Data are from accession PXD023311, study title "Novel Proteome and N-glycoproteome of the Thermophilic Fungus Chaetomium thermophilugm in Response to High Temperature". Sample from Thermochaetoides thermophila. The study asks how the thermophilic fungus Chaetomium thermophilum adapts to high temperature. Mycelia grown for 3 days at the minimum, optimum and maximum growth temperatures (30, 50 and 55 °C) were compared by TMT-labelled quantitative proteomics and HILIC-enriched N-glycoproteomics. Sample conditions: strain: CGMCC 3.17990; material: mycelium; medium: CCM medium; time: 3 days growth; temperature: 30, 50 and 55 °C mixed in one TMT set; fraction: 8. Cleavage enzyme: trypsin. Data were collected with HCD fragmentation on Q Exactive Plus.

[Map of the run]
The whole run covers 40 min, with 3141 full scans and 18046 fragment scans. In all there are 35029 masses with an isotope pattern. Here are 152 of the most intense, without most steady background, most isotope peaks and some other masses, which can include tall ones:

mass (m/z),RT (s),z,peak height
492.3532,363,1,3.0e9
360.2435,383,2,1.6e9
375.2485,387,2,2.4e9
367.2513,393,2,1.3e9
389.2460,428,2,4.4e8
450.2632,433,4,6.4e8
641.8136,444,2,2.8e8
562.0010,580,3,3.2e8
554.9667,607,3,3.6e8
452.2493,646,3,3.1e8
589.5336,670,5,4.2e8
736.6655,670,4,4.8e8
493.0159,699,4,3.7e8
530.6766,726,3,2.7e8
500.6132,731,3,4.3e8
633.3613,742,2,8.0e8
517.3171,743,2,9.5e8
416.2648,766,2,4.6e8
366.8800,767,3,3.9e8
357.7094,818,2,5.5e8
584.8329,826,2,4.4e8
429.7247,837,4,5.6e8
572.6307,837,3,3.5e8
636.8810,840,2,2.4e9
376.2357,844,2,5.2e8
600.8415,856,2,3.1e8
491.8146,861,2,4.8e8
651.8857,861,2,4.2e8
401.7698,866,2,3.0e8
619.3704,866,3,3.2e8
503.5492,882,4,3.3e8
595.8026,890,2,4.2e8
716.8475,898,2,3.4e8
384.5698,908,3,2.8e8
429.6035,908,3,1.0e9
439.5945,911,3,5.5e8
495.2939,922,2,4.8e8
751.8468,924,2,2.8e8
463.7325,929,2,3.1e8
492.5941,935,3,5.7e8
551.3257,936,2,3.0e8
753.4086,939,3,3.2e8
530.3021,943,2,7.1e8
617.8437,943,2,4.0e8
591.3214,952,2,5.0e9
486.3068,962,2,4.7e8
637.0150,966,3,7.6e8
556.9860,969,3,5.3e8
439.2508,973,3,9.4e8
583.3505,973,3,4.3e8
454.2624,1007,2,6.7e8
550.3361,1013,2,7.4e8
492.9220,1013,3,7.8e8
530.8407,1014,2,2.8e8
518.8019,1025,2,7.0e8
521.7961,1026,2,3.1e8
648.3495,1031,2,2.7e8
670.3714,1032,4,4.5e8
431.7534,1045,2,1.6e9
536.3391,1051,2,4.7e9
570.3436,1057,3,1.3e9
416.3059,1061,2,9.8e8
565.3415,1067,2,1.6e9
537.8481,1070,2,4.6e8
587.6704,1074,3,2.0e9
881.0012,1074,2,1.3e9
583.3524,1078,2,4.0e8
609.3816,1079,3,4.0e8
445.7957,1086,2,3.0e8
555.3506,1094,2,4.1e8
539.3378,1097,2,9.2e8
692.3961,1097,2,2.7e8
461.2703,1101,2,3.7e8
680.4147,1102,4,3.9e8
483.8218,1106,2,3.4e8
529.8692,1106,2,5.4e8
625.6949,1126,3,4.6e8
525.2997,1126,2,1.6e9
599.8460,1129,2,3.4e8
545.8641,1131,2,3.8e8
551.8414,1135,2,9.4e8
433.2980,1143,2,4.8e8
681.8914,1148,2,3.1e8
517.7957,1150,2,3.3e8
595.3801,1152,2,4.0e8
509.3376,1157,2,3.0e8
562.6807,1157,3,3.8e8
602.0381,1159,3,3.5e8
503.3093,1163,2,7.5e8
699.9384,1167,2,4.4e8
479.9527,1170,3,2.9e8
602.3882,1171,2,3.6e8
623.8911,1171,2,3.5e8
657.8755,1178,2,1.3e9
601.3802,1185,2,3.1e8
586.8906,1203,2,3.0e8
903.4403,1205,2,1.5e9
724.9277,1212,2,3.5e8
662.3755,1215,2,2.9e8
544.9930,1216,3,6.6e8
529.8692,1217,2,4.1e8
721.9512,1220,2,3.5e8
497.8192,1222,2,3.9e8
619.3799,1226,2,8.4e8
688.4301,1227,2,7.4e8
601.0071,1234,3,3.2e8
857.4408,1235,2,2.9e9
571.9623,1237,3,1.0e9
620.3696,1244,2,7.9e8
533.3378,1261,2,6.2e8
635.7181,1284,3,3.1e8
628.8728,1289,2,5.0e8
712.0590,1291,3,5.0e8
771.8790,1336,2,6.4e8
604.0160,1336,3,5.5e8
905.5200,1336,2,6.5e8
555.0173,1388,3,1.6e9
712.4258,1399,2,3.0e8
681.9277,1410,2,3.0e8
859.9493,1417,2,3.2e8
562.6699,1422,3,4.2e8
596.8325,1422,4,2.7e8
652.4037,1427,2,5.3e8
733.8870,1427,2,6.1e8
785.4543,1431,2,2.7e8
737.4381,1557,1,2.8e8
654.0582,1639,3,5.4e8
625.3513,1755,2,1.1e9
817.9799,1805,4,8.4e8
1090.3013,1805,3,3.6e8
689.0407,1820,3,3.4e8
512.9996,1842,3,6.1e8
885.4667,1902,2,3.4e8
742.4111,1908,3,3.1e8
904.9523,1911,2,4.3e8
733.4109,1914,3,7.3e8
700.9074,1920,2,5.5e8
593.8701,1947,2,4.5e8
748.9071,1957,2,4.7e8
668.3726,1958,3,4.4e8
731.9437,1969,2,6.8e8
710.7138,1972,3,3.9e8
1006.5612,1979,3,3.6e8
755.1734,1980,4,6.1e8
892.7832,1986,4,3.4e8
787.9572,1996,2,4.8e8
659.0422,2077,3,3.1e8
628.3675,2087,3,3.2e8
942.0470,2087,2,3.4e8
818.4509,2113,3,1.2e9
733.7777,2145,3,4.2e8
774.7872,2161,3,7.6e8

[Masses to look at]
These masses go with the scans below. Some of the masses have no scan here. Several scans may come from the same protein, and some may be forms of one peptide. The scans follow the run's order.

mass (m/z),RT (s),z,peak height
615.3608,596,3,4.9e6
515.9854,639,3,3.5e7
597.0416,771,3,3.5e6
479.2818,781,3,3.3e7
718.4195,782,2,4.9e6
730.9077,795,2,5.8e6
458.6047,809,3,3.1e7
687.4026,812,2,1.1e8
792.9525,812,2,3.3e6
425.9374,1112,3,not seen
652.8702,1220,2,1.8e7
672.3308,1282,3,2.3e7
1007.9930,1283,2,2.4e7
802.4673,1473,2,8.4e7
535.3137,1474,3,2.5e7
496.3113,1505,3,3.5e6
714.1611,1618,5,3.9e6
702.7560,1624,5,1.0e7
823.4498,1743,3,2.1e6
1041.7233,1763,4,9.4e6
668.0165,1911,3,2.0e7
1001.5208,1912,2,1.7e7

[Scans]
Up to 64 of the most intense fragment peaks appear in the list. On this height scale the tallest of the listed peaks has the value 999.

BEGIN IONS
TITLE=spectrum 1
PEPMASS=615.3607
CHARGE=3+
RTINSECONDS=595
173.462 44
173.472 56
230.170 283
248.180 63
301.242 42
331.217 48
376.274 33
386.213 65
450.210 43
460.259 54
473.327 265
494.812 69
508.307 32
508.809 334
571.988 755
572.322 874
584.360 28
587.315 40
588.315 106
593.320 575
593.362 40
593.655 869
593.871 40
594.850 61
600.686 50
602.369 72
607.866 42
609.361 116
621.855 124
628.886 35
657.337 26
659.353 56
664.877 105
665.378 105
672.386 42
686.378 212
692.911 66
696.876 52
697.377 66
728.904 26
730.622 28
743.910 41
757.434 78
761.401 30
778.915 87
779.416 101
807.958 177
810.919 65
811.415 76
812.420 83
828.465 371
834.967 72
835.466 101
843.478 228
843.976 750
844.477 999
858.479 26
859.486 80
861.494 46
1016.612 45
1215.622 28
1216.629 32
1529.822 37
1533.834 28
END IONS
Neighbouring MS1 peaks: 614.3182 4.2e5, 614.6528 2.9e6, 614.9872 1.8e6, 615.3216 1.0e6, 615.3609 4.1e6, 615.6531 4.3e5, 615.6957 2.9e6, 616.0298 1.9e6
Peptide call: [TMT6plex]-TEQAK[TMT6plex]PEEPK[TMT6plex]
Estimated probability: 99%
Source protein: AMP-activated protein kinase glycogen-binding domain-containing protein (CTHT_0046280, G0S9L1, Chaetomium thermophilum)
Fragment assignments: 828.465 [y5], 508.809 [b5++], 230.170 [whole tag], 473.327 [y2], 686.378 [b8++], 621.855 [b7++], 609.361 [precursor-H2O+++], 588.315 [b3], 757.434 [y9++], 602.369 [y3], 692.911 [y8++], 659.353 [b4], 460.259 [b2], 331.217 [b1], 1016.612 [b5], 593.362 [y6++], 628.886 [y7++], 376.274 [y1], 584.360 [y3-H2O]

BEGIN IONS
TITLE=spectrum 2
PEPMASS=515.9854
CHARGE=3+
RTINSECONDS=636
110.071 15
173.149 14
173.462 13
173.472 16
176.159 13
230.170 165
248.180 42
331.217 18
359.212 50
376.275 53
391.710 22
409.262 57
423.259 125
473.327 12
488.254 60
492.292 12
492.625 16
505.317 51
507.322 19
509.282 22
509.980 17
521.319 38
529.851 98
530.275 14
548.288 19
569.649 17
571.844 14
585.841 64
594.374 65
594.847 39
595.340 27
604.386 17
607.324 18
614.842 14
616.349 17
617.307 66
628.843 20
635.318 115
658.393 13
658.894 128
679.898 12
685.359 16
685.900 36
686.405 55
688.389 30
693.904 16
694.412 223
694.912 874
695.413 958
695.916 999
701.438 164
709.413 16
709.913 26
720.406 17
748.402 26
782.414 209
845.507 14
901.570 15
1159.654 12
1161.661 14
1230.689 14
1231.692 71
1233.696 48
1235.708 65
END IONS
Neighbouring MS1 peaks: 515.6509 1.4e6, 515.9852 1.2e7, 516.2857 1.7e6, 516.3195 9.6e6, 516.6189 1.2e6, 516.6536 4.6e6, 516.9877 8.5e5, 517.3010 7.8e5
Peptide call: [TMT6plex]-EEK[TMT6plex]PVEK[TMT6plex]
Estimated probability: 99%
Source protein: AMP-activated protein kinase glycogen-binding domain-containing protein (CTHT_0046280, G0S9L1, Chaetomium thermophilum)
Fragment assignments: 230.170 [whole tag], 701.438 [y4], 423.259 [b3++], 529.851 [y5++], 594.374 [y6++], 585.841 [b6++], 488.254 [b2], 376.275 [y1], 505.317 [y2], 359.212 [b1], 521.319 [b5++], 331.217 [a1], 604.386 [y3], 509.980 [precursor-H2O+++], 845.507 [b3]

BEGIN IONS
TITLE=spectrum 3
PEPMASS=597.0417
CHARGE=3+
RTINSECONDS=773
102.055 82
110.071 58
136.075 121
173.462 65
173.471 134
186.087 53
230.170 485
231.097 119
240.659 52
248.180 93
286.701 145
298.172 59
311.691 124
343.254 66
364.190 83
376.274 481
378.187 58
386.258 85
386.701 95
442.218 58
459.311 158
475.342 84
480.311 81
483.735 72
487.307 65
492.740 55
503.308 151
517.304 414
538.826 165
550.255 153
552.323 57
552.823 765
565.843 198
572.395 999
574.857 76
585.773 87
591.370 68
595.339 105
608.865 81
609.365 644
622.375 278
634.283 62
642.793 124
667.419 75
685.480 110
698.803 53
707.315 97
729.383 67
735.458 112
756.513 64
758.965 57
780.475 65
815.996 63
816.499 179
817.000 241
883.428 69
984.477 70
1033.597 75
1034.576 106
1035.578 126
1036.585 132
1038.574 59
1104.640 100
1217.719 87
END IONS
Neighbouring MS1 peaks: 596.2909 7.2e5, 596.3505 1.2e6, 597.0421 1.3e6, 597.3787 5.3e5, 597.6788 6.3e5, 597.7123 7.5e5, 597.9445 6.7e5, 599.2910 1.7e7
Peptide call: [TMT6plex]-K[TMT6plex]SGSSQALPVK[TMT6plex]
Estimated probability: 99%
Source protein: SH3b domain-containing protein (CTHT_0004310, G0RZV2, Chaetomium thermophilum)
Fragment assignments: 572.395 [y3], 552.823 [b7++], 609.365 [b8++], 230.170 [whole tag], 376.274 [y1], 517.304 [b6++], 286.701 [y3++], 685.480 [y4], 1104.640 [b7], 1217.719 [b8], 475.342 [y2], 1033.597 [b6], 591.370 [precursor-NH3+++], 756.513 [y5]

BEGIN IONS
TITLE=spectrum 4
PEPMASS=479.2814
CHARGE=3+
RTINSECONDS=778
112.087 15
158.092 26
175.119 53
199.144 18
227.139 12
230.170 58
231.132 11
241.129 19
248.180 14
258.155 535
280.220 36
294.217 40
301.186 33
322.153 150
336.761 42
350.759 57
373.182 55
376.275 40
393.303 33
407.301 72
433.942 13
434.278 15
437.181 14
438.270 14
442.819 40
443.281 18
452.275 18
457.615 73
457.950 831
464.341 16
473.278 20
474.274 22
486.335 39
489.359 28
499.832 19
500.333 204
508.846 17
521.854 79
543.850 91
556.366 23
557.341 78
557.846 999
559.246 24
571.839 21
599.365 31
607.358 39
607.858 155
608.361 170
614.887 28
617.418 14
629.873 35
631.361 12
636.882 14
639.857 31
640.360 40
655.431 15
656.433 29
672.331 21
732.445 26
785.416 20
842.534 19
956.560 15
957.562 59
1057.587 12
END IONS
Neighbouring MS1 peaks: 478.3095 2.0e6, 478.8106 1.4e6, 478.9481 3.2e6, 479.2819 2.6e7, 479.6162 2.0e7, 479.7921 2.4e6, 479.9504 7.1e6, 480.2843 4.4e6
Peptide call: [TMT6plex]-K[TMT6plex]LLADDM[Oxidation]R
Estimated probability: 99%
Source protein: SH3b domain-containing protein (CTHT_0004310, G0RZV2, Chaetomium thermophilum)
Fragment assignments: 557.846 [b6++], 457.950 [precursor-CH4SO+++], 258.155 [y2-CH4SO], 500.333 [b5++], 322.153 [y2], 407.301 [b3++], 230.170 [whole tag], 350.759 [b2++], 373.182 [y3-CH4SO], 175.119 [y1], 294.217 [b1++], 442.819 [b4++], 158.092 [y1-NH3], 559.246 [y5-CH4SO], 672.331 [y6-CH4SO], 473.278 [precursor-H2O+++], 785.416 [y7-CH4SO], 112.087 [immonium R-NH3], 437.181 [y3], 631.361 [b7++]

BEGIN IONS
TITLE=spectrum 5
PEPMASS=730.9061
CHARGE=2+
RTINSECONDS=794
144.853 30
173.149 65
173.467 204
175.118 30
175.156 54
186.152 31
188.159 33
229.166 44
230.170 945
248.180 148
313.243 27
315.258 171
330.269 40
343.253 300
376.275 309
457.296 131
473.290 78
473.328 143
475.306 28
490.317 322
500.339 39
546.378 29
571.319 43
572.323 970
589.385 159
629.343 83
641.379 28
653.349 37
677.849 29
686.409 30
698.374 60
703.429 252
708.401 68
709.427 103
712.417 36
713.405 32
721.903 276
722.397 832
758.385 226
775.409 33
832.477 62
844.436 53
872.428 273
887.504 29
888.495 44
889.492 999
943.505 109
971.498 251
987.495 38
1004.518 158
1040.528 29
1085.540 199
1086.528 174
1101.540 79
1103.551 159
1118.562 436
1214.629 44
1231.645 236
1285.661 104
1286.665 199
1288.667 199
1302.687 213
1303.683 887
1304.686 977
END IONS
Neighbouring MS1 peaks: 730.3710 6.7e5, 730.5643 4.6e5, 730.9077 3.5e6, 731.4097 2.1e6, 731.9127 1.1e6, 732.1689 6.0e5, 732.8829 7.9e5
Peptide call: [TMT6plex]-LNN[Deamidated]GENVNK[TMT6plex]
Estimated probability: 99%
Source protein: SH3b domain-containing protein (CTHT_0004310, G0RZV2, Chaetomium thermophilum)
Fragment assignments: 889.492 [y6], 572.323 [b3], 230.170 [whole tag], 722.397 [precursor-NH3++], 1118.562 [y8], 490.317 [y2], 376.275 [y1], 343.253 [b1], 721.903 [precursor-H2O++], 872.428 [b6], 703.429 [y4], 971.498 [b7], 758.385 [b5], 1085.540 [b8], 315.258 [a1], 589.385 [y3], 1004.518 [y7], 457.296 [b2], 943.505 [a7], 629.343 [b4], 1101.540 [y8-NH3], 473.290 [y2-NH3], 832.477 [y5], 844.436 [a6], 987.495 [y7-NH3], 686.409 [y4-NH3]

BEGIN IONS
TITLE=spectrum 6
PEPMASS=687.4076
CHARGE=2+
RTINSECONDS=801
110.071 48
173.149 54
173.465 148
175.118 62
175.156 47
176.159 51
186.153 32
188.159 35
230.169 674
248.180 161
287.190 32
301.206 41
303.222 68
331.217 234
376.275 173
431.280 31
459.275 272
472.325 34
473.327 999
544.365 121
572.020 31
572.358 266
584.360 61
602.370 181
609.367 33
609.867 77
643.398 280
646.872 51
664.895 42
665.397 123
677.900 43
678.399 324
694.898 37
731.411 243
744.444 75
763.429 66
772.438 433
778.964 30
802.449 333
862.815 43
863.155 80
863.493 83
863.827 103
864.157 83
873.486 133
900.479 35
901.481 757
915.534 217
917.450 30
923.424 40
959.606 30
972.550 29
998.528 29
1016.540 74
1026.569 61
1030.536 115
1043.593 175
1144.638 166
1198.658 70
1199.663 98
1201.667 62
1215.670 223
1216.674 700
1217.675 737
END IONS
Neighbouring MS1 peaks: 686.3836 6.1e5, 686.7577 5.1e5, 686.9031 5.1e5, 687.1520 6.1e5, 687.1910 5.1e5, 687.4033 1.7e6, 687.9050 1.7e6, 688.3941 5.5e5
Peptide call: [TMT6plex]-TQLAEEPK[TMT6plex]
Estimated probability: 99%
Source protein: AMP-activated protein kinase glycogen-binding domain-containing protein (CTHT_0046280, G0S9L1, Chaetomium thermophilum)
Fragment assignments: 473.327 [y2], 901.481 [b6], 230.169 [whole tag], 772.438 [b5], 802.449 [y5], 678.399 [precursor-H2O++], 643.398 [b4], 459.275 [b2], 572.358 [b3], 731.411 [y4], 331.217 [b1], 915.534 [y6], 602.370 [y3], 1043.593 [y7], 376.275 [y1], 873.486 [a6], 544.365 [a3], 744.444 [a5], 303.222 [a1], 584.360 [y3-H2O], 1026.569 [y7-NH3], 431.280 [a2], 998.528 [b7]

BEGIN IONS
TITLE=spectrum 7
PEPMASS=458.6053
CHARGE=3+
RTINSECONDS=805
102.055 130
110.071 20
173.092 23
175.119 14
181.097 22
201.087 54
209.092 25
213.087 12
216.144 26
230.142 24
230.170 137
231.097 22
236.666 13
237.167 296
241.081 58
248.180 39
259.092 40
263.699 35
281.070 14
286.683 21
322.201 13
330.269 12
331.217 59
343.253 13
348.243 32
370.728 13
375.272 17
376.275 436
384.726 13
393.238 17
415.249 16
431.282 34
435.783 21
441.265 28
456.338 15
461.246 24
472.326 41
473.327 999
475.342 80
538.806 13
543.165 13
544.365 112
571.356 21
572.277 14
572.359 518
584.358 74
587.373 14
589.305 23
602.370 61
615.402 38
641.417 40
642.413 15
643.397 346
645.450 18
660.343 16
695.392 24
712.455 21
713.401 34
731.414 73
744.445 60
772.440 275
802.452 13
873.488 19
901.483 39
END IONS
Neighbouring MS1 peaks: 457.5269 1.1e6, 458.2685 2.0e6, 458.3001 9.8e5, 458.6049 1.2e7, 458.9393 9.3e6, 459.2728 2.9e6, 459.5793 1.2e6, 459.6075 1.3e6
The same neutral mass as scan 6, in a different charge state and at about the same time. The peaks in common include that scan's b4, b5, b6, y1, y2, y3, y4 and y5.
Peptide call: [TMT6plex]-TQLAEEPK[TMT6plex]
Estimated probability: 99%
Source protein: AMP-activated protein kinase glycogen-binding domain-containing protein (CTHT_0046280, G0S9L1, Chaetomium thermophilum)
Fragment assignments: 473.327 [y2], 572.359 [b3], 376.275 [y1], 643.397 [b4], 237.167 [y2++], 772.440 [b5], 230.170 [whole tag], 102.055 [immonium E], 544.365 [a3], 584.358 [y3-H2O], 731.414 [y4], 602.370 [y3], 744.445 [a5], 331.217 [b1], 241.081 [EE-H2O internal], 201.087 [AE internal], 259.092 [EE internal], 901.483 [b6], 615.402 [a4], 713.401 [y4-H2O], 431.282 [a2], 441.265 [b2-H2O], 173.092 [AE-CO internal], 231.097 [EE-CO internal], 873.488 [a6], 802.452 [y5]
Another precursor seems to contribute: [TMT6plex]-LIAGGAAQNTAR (3+, m/z 457.94): 175.119 [y1], 456.338 [b2], 461.246 [y4], 589.305 [y5], 641.417 [b5], 660.343 [y6], 712.455 [b6]

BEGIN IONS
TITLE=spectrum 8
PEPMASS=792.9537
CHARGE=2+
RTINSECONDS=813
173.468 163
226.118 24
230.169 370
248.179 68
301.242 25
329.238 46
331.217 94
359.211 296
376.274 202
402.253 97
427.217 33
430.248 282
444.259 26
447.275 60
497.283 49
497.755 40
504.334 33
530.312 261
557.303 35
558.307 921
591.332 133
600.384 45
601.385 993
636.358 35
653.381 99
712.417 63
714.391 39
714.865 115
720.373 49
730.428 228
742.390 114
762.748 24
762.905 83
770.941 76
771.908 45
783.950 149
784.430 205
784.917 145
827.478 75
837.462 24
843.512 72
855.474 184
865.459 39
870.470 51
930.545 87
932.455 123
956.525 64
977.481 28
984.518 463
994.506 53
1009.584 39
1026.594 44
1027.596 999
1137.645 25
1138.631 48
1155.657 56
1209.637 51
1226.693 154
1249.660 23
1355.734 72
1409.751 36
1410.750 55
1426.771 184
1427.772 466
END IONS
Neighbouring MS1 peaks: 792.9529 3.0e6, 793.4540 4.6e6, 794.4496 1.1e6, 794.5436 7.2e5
Peptide call: [TMT6plex]-EAQPSIEPQK[TMT6plex]
Estimated probability: 99%
Source protein: BTB domain-containing protein (CTHT_0050450, G0SD17, Chaetomium thermophilum)
Fragment assignments: 1027.596 [y7], 601.385 [y3], 558.307 [b3], 984.518 [b7], 230.169 [whole tag], 359.211 [b1], 430.248 [b2], 530.312 [a3], 730.428 [y4], 784.430 [precursor-NH3++], 376.274 [y1], 855.474 [b6], 1226.693 [y9], 783.950 [precursor-H2O++], 742.390 [b5], 402.253 [a2], 331.217 [a1], 930.545 [y6], 827.478 [a6], 843.512 [y5], 956.525 [a7], 712.417 [y4-H2O], 1155.657 [y8], 1209.637 [b9], 1138.631 [y8-NH3], 714.391 [a5], 1009.584 [y7-H2O], 504.334 [y2], 427.217 [PSIE internal], 1137.645 [y8-H2O], 837.462 [b6-H2O], 226.118 [QP internal]
Another precursor seems to contribute: [TMT6plex]-VFDEPDRPQPR (2+, m/z 792.92): 497.283 [y4], 591.332 [b3], 653.381 [y5], 720.373 [b4], 865.459 [y7], 932.455 [b6], 994.506 [y8]

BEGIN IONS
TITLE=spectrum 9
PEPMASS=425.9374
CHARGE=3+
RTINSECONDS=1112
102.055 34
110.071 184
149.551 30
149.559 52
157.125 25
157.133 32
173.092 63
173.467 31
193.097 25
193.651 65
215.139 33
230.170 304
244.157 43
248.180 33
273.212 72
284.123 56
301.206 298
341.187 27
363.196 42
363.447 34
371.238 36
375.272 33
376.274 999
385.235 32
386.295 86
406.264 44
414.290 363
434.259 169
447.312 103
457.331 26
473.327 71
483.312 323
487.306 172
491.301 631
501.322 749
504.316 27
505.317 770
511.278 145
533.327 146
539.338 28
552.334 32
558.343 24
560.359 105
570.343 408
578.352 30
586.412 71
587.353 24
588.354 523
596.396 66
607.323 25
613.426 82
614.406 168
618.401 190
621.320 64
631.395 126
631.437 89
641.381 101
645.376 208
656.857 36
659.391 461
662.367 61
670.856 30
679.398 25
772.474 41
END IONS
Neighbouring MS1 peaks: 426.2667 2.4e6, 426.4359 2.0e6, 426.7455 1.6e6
Peptide call: not identified

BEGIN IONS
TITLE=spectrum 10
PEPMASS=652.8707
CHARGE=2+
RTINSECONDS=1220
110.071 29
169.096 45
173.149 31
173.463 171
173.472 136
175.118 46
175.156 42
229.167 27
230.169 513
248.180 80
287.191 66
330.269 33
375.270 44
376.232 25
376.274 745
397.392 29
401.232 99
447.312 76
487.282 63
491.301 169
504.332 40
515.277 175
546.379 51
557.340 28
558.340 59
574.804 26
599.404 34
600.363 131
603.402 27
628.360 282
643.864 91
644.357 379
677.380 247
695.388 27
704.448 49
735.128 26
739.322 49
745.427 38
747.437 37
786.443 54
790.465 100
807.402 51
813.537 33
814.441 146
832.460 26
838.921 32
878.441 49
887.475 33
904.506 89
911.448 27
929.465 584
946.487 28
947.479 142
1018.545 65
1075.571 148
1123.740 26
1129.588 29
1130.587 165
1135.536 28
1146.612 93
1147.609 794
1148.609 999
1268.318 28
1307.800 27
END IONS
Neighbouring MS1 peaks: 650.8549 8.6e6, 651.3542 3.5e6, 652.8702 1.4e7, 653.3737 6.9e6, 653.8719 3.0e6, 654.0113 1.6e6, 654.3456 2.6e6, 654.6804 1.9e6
Peptide call: [TMT6plex]-GNNLWDK[TMT6plex]
Estimated probability: 70%
Not ruled out: [TMT6plex]-GNNIWDK[TMT6plex] (30%)
I/L variants: identical fragment masses.
Source protein: SH3b domain-containing protein (CTHT_0004310, G0RZV2, Chaetomium thermophilum)
Fragment assignments for the first candidate: 376.274 [y1], 929.465 [b6], 230.169 [whole tag], 644.357 [precursor-NH3++], 628.360 [b4], 677.380 [y3], 515.277 [b3], 491.301 [y2], 814.441 [b5], 600.363 [a4], 790.465 [y4], 401.232 [b2], 643.864 [precursor-H2O++], 904.506 [y5], 287.191 [b1], 1018.545 [y6], 487.282 [a3], 786.443 [a5], 887.475 [y5-NH3], 911.448 [b6-H2O]

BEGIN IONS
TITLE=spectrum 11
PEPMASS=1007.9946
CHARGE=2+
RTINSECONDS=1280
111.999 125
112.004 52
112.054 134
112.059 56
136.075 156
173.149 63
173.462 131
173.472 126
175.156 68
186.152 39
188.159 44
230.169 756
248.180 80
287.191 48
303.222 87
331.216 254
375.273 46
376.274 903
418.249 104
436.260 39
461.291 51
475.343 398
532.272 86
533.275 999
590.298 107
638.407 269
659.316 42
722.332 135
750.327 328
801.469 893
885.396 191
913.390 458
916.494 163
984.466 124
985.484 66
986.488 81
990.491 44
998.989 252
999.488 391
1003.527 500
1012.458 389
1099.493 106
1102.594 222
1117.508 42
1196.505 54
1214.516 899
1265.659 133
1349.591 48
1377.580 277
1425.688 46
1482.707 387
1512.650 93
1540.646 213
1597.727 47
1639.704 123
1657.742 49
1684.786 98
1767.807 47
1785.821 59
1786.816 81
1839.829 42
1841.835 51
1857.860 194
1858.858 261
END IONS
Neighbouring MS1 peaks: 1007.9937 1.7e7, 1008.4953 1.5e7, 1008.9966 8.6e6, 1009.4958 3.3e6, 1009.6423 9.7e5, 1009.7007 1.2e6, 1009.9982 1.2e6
Peptide call: [TMT6plex]-TSDGC[Carbamidomethyl]YVSDYYVK[TMT6plex]
Estimated probability: 99%
Source protein: SH3b domain-containing protein (CTHT_0004310, G0RZV2, Chaetomium thermophilum)
Fragment assignments: 533.275 [b3], 376.274 [y1], 1214.516 [b9], 801.469 [y4], 230.169 [whole tag], 1003.527 [y6], 913.390 [b6], 475.343 [y2], 999.488 [precursor-NH3++], 1012.458 [b7], 1482.707 [y10], 750.327 [b5], 1377.580 [b10], 638.407 [y3], 331.216 [b1], 998.989 [precursor-H2O++], 1102.594 [y7], 1540.646 [b11], 885.396 [a6], 916.494 [y5], 136.075 [immonium Y], 722.332 [a5], 1265.659 [y8], 984.466 [a7], 1639.704 [b12], 590.298 [b4], 1099.493 [b8], 418.249 [b2], 1512.650 [a11], 303.222 [a1], 1196.505 [b9-H2O], 1349.591 [a10], 1597.727 [y11], 1425.688 [y9]

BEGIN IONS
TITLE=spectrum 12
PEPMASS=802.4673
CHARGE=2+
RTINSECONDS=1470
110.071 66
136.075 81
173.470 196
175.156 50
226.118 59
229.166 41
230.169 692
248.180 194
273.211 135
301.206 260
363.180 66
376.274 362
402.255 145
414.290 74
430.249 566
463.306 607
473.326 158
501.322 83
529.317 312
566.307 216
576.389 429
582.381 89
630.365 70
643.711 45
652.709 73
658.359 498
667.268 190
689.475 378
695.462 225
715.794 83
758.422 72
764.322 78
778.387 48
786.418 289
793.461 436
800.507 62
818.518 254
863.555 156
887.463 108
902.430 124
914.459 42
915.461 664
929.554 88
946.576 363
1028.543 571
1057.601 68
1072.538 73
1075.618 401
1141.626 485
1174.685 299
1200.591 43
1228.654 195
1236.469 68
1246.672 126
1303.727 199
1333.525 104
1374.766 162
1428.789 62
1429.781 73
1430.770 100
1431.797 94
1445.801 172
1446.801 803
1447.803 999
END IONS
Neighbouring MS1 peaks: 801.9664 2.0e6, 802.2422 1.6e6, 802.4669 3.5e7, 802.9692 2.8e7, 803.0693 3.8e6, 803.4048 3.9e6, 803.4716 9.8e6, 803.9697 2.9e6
Peptide call: [TMT6plex]-AEVEQELLSK[TMT6plex]
Estimated probability: 99%
Source protein: AMP-activated protein kinase glycogen-binding domain-containing protein (CTHT_0046280, G0S9L1, Chaetomium thermophilum)
Fragment assignments: 230.169 [whole tag], 915.461 [b6], 463.306 [y2], 1028.543 [b7], 430.249 [b2], 658.359 [b4], 1141.626 [b8], 793.461 [precursor-H2O++], 576.389 [y3], 1075.618 [y7], 689.475 [y4], 946.576 [y6], 376.274 [y1], 529.317 [b3], 1174.685 [y8], 786.418 [b5], 301.206 [b1], 818.518 [y5], 1303.727 [y9], 1228.654 [b9], 402.255 [a2], 273.211 [a1], 887.463 [a6], 929.554 [y6-NH3], 501.322 [a3], 758.422 [a5], 630.365 [a4], 1057.601 [y7-H2O], 800.507 [y5-H2O]

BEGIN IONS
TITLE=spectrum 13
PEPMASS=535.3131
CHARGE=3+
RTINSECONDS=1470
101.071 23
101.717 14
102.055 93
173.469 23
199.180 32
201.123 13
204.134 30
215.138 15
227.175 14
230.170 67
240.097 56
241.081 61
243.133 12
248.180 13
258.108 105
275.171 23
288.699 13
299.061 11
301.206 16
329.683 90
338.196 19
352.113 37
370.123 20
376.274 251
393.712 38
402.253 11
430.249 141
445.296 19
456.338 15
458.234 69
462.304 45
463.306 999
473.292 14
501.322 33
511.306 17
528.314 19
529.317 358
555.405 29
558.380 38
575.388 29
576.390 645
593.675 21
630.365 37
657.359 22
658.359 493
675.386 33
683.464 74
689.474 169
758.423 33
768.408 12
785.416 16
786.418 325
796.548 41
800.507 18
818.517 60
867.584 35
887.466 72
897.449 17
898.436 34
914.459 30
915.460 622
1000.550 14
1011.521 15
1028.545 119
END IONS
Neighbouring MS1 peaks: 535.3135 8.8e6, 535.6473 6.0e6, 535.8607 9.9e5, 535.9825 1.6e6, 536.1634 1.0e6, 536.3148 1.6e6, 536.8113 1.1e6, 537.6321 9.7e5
Same neutral mass as scan 12, in a different charge state and at about the same time. Shared peaks include scan 12's b5, b6, b7, y1, y2, y3, y4 and y5.
Peptide call: [TMT6plex]-AEVEQELLSK[TMT6plex]
Estimated probability: 99%
Source protein: AMP-activated protein kinase glycogen-binding domain-containing protein (CTHT_0046280, G0S9L1, Chaetomium thermophilum)
Fragment assignments: 463.306 [y2], 576.390 [y3], 915.460 [b6], 658.359 [b4], 529.317 [b3], 786.418 [b5], 376.274 [y1], 689.474 [y4], 430.249 [b2], 1028.545 [b7], 258.108 [EQ internal], 102.055 [immonium E], 887.466 [a6], 230.170 [whole tag], 818.517 [y5], 240.097 [EQ-H2O internal], 558.380 [y3-H2O], 630.365 [a4], 898.436 [b6-NH3], 758.423 [a5], 501.322 [a3], 199.180 [LL-CO internal], 101.071 [immonium Q], 445.296 [y2-H2O], 800.507 [y5-H2O], 897.449 [b6-H2O], 511.306 [b3-H2O], 301.206 [b1], 1011.521 [b7-NH3], 215.138 [EL-CO internal], 1000.550 [a7], 227.175 [LL internal], 201.123 [LS internal], 288.699 [y3++], 243.133 [EL internal], 768.408 [b5-H2O], 402.253 [a2]

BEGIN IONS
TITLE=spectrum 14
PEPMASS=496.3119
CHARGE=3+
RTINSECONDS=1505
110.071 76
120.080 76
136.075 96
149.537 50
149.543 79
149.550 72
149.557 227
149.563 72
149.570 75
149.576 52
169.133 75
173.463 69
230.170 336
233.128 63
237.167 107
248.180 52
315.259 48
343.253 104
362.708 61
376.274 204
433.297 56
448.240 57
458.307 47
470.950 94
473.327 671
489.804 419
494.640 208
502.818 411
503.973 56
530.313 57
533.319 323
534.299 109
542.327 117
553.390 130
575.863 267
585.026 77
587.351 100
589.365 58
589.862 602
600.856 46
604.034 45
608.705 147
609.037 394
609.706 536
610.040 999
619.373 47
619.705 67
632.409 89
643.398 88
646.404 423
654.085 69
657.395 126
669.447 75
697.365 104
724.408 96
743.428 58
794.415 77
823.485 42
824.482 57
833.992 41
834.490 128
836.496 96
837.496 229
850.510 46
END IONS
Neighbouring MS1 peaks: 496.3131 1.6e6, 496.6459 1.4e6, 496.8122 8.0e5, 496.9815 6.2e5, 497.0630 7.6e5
Peptide call: [TMT6plex]-IPLPIHEVIAR
Estimated probability: 90%
Source protein: methylcrotonoyl-CoA carboxylase (CTHT_0013320, G0S1E6, Chaetomium thermophilum)
Fragment assignments: 230.170 [whole tag], 837.496 [y7], 553.390 [b3], 343.253 [b1], 587.351 [y5], 724.408 [y6], 110.071 [immonium H], 362.708 [y6++], 315.259 [a1], 458.307 [y4]

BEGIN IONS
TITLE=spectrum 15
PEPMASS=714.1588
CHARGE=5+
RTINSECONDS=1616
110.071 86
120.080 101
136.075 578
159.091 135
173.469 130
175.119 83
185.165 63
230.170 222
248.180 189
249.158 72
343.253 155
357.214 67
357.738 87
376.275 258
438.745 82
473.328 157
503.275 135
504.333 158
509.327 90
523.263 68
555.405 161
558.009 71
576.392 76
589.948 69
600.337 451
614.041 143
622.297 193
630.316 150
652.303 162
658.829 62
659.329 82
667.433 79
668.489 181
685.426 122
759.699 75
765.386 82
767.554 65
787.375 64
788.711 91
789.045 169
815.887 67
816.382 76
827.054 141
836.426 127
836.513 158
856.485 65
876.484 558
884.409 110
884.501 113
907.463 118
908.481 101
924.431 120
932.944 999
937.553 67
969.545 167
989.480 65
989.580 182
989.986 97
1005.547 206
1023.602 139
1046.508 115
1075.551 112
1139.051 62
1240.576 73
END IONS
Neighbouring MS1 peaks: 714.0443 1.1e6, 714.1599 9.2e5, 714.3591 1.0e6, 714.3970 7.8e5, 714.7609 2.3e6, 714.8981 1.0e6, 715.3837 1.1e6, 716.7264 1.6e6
Peptide call: [TMT6plex]-LPC[Carbamidomethyl]IYLVDSGGANLPH[Carbamidomethyl]QADVFPDREHFGR
Estimated probability: 35%
Not ruled out: [TMT6plex]-LPC[Carbamidomethyl]IYLVDSGGANLPHQADVFPDREH[Carbamidomethyl]FGR (20%); [TMT6plex]-LPC[Carbamidomethyl]IYLVDSGGANLPHQAD[Carbamidomethyl]VFPDREHFGR (5%)
Localization is not certain.
Source protein: methylcrotonoyl-CoA carboxylase (CTHT_0013320, G0S1E6, Chaetomium thermophilum), if the peptide is right
Fragment assignments for the first candidate: 932.944 [y15++], 136.075 [immonium Y], 876.484 [b5], 600.337 [b3], 230.170 [whole tag], 622.297 [y15+++], 789.045 [y21+++ isotope], 343.253 [b1], 630.316 [y10++], 827.054 [y22+++], 924.431 [y15-NH3++], 1046.508 [y17++], 884.409 [y14++], 120.080 [immonium F], 989.986 [y16++ isotope], 788.711 [y21+++], 110.071 [immonium H], 175.119 [y1], 759.699 [y20+++], 589.948 [y14+++], 989.480 [y16++], 787.375 [y13++], 1139.051 [y20++]

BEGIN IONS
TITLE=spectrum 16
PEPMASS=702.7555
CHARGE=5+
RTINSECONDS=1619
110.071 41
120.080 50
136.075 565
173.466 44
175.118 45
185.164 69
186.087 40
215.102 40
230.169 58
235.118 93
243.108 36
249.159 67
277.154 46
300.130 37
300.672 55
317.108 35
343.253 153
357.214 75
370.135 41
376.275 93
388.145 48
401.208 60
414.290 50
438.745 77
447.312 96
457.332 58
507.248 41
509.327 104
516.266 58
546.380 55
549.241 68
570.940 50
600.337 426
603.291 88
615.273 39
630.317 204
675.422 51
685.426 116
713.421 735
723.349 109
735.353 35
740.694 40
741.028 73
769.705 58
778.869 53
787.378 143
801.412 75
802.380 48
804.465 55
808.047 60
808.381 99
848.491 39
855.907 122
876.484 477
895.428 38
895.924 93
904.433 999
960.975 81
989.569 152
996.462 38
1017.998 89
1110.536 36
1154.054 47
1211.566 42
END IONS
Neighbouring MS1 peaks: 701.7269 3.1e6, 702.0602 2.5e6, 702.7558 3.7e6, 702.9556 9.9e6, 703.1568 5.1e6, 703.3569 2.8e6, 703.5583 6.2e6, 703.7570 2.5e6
Peptide call: [TMT6plex]-LPC[Carbamidomethyl]IYLVDSGGANLPHQADVFPDREHFGR
Estimated probability: 99%
Source protein: methylcrotonoyl-CoA carboxylase (CTHT_0013320, G0S1E6, Chaetomium thermophilum)
Fragment assignments: 904.433 [y15++], 713.421 [b4], 136.075 [immonium Y], 876.484 [b5], 600.337 [b3], 630.317 [y10++], 343.253 [b1], 989.569 [b6], 787.378 [y13++], 855.907 [y14++], 685.426 [a4], 723.349 [y12++], 808.381 [y22+++ isotope], 235.118 [PH internal], 895.924 [y15-NH3++], 1017.998 [y17++], 603.291 [y15+++], 960.975 [y16++], 801.412 [y6], 741.028 [y20+++ isotope], 549.241 [PHQAD internal], 249.159 [IY-CO internal], 401.208 [y6++], 808.047 [y22+++], 769.705 [y21+++], 230.169 [whole tag], 516.266 [y4], 778.869 [y13-NH3++], 570.940 [y14+++], 120.080 [immonium F], 1154.054 [y21++], 277.154 [IY internal], 175.118 [y1], 1211.566 [y22++], 507.248 [y8++], 110.071 [immonium H], 740.694 [y20+++], 215.102 [VD internal], 186.087 [AN internal], 848.491 [a5], 996.462 [y8-NH3], 895.428 [y15-H2O++], 300.130 [GGAN internal], 1110.536 [y20++], 243.108 [GAN internal], 317.108 [DSGG internal]

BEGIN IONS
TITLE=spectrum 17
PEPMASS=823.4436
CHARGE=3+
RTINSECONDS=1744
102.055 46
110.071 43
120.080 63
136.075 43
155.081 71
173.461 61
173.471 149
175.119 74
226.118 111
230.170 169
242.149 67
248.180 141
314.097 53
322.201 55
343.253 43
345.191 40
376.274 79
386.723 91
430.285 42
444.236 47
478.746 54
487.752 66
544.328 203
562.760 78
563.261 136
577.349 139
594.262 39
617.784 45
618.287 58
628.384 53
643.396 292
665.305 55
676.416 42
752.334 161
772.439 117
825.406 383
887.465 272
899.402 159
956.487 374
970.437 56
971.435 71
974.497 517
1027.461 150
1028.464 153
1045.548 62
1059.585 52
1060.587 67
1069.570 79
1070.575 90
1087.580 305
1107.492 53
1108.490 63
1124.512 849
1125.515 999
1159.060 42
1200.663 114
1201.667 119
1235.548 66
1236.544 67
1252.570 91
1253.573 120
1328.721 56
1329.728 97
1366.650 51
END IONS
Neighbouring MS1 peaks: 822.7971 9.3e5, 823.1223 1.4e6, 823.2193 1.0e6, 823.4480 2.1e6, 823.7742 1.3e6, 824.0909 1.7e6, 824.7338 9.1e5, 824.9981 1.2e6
Peptide call: [TMT6plex]-IAVMGSEQLASVM[Oxidation]ETVGSGK[TMT6plex]
Estimated probability: 85%
Source protein: methylcrotonoyl-CoA carboxylase (CTHT_0013320, G0S1E6, Chaetomium thermophilum)
Fragment assignments: 230.170 [whole tag], 577.349 [y4], 376.274 [y1], 1045.548 [b8], 102.055 [immonium E], 343.253 [b1], 676.416 [y5]

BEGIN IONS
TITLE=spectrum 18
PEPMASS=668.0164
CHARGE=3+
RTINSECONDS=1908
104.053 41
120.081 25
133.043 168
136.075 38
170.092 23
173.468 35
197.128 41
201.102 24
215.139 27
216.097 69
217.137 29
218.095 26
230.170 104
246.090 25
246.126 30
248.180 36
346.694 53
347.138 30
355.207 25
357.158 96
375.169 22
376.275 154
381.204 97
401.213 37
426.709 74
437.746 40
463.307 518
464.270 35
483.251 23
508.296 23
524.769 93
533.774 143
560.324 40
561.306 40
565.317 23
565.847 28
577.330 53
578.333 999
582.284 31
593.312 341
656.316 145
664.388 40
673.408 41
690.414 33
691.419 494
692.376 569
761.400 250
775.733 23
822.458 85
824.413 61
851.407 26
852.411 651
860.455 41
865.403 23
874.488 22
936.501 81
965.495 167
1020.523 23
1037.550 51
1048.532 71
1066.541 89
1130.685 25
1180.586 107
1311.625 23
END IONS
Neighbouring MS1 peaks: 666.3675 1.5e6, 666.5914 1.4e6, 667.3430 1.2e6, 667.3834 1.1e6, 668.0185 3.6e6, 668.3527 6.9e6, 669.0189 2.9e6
Peptide call: [TMT6plex]-SFEVC[Carbamidomethyl]ITNMLN[Deamidated]SK[TMT6plex]
Estimated probability: 99%
Source protein: SH3b domain-containing protein (CTHT_0004310, G0RZV2, Chaetomium thermophilum)
Fragment assignments: 578.333 [y3], 852.411 [b5], 692.376 [b4], 463.307 [y2], 691.419 [y4], 593.312 [b3], 133.043 [immonium C(cam)], 965.495 [b6], 376.275 [y1], 1180.586 [b8], 230.170 [whole tag], 357.158 [C[Carbamidomethyl]IT-H2O internal], 1066.541 [b7], 822.458 [y5], 936.501 [y6], 1048.532 [b7-H2O], 216.097 [TN internal], 824.413 [a5], 1037.550 [y7], 104.053 [immonium M], 197.128 [IT-H2O internal], 673.408 [y4-H2O], 561.306 [y3-NH3], 560.324 [y3-H2O], 664.388 [a4], 464.270 [b2], 347.138 [TNM internal], 215.139 [IT internal], 218.095 [NM-CO internal], 246.090 [NM internal], 120.081 [immonium F], 1020.523 [y7-NH3], 565.317 [a3], 1311.625 [b9], 375.169 [C[Carbamidomethyl]IT internal]

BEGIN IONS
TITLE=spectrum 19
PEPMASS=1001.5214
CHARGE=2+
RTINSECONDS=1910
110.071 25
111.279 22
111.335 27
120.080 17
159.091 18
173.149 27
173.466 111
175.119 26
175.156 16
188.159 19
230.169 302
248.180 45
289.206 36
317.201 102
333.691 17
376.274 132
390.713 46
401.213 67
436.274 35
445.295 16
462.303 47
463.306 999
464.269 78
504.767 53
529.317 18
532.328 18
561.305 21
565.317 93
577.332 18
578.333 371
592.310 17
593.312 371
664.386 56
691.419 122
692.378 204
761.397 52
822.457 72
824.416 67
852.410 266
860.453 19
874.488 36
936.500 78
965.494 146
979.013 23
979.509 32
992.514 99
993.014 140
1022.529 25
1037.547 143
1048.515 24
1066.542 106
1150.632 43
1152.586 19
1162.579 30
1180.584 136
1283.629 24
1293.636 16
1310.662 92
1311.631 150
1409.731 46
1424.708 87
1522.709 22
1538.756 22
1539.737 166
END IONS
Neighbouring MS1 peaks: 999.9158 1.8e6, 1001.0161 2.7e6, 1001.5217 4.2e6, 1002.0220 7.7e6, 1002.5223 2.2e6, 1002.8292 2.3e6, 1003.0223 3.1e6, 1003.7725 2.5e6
Same neutral mass as scan 18, in a different charge state and at about the same time. Recurring here: scan 18's b9, y1, y2, y3, y4, y5, y6 and y7.
Peptide call: [TMT6plex]-SFEVC[Carbamidomethyl]ITNMLN[Deamidated]SK[TMT6plex]
Estimated probability: 99%
Source protein: SH3b domain-containing protein (CTHT_0004310, G0RZV2, Chaetomium thermophilum)
Fragment assignments: 463.306 [y2], 593.312 [b3], 578.333 [y3], 230.169 [whole tag], 852.410 [b5], 692.378 [b4], 1539.737 [b11], 1311.631 [b9], 965.494 [b6], 1037.547 [y7], 993.014 [precursor-NH3++], 1180.584 [b8], 376.274 [y1], 691.419 [y4], 1066.542 [b7], 317.201 [b1], 992.514 [precursor-H2O++], 565.317 [a3], 1310.662 [y9], 1424.708 [b10], 464.269 [b2], 936.500 [y6], 822.457 [y5], 824.416 [a5], 664.386 [a4], 1409.731 [y10], 1150.632 [y8], 289.206 [a1], 436.274 [a2], 1162.579 [b8-H2O], 1283.629 [a9], 1522.709 [b11-NH3], 561.305 [y3-NH3], 1152.586 [a8], 120.080 [immonium F], 445.295 [y2-H2O]

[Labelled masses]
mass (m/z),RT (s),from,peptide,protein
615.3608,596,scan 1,[TMT6plex]-TEQAK[TMT6plex]PEEPK[TMT6plex],AMP-activated protein kinase glycogen-binding domain-containing protein (G0S9L1)
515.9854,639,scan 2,[TMT6plex]-EEK[TMT6plex]PVEK[TMT6plex],AMP-activated protein kinase glycogen-binding domain-containing protein (G0S9L1)
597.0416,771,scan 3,[TMT6plex]-K[TMT6plex]SGSSQALPVK[TMT6plex],SH3b domain-containing protein (G0RZV2)
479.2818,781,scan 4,[TMT6plex]-K[TMT6plex]LLADDM[Oxidation]R,SH3b domain-containing protein (G0RZV2)
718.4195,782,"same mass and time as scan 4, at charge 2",[TMT6plex]-K[TMT6plex]LLADDM[Oxidation]R,SH3b domain-containing protein (G0RZV2)
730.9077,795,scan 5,[TMT6plex]-LNN[Deamidated]GENVNK[TMT6plex],SH3b domain-containing protein (G0RZV2)
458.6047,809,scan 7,[TMT6plex]-TQLAEEPK[TMT6plex],AMP-activated protein kinase glycogen-binding domain-containing protein (G0S9L1)
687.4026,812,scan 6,[TMT6plex]-TQLAEEPK[TMT6plex],AMP-activated protein kinase glycogen-binding domain-containing protein (G0S9L1)
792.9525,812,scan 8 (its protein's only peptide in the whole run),[TMT6plex]-EAQPSIEPQK[TMT6plex],BTB domain-containing protein (G0SD17) (rests on one peptide)
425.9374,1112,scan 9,unlabelled,-
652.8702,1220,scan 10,[TMT6plex]-GNNLWDK[TMT6plex] (I or L uncertain),SH3b domain-containing protein (G0RZV2)
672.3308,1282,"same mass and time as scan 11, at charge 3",[TMT6plex]-TSDGC[Carbamidomethyl]YVSDYYVK[TMT6plex],SH3b domain-containing protein (G0RZV2)
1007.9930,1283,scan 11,[TMT6plex]-TSDGC[Carbamidomethyl]YVSDYYVK[TMT6plex],SH3b domain-containing protein (G0RZV2)
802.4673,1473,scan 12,[TMT6plex]-AEVEQELLSK[TMT6plex],AMP-activated protein kinase glycogen-binding domain-containing protein (G0S9L1)
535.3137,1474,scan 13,[TMT6plex]-AEVEQELLSK[TMT6plex],AMP-activated protein kinase glycogen-binding domain-containing protein (G0S9L1)
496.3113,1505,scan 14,[TMT6plex]-IPLPIHEVIAR,methylcrotonoyl-CoA carboxylase (G0S1E6)
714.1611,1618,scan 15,[TMT6plex]-LPC[Carbamidomethyl]IYLVDSGGANLPH[Carbamidomethyl]QADVFPDREHFGR (only a guess),"methylcrotonoyl-CoA carboxylase (G0S1E6), if the peptide is right"
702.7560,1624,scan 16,[TMT6plex]-LPC[Carbamidomethyl]IYLVDSGGANLPHQADVFPDREHFGR,methylcrotonoyl-CoA carboxylase (G0S1E6)
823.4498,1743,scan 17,[TMT6plex]-IAVMGSEQLASVM[Oxidation]ETVGSGK[TMT6plex],methylcrotonoyl-CoA carboxylase (G0S1E6)
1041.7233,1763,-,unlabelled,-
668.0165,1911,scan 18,[TMT6plex]-SFEVC[Carbamidomethyl]ITNMLN[Deamidated]SK[TMT6plex],SH3b domain-containing protein (G0RZV2)
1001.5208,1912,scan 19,[TMT6plex]-SFEVC[Carbamidomethyl]ITNMLN[Deamidated]SK[TMT6plex],SH3b domain-containing protein (G0RZV2)

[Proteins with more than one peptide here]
- Scans 1, 2, 6, 7, 12 and 13: 4 peptides of AMP-activated protein kinase glycogen-binding domain-containing protein (CTHT_0046280, G0S9L1, Chaetomium thermophilum). These scans cover residues 404-413, 450-456, 517-526 and 881-888 of its 972 residues.
- Scans 3, 4, 5, 10, 11, 18 and 19: 6 peptides of SH3b domain-containing protein (CTHT_0004310, G0RZV2, Chaetomium thermophilum). These scans cover residues 61-80, 159-179, 211-219 and 252-262 of its 263 residues.
- Scans 14, 16 and 17: 3 peptides of methylcrotonoyl-CoA carboxylase (CTHT_0013320, G0S1E6, Chaetomium thermophilum). These scans cover residues 224-252, 387-397 and 530-549 of its 613 residues. Scan 15 may belong here too.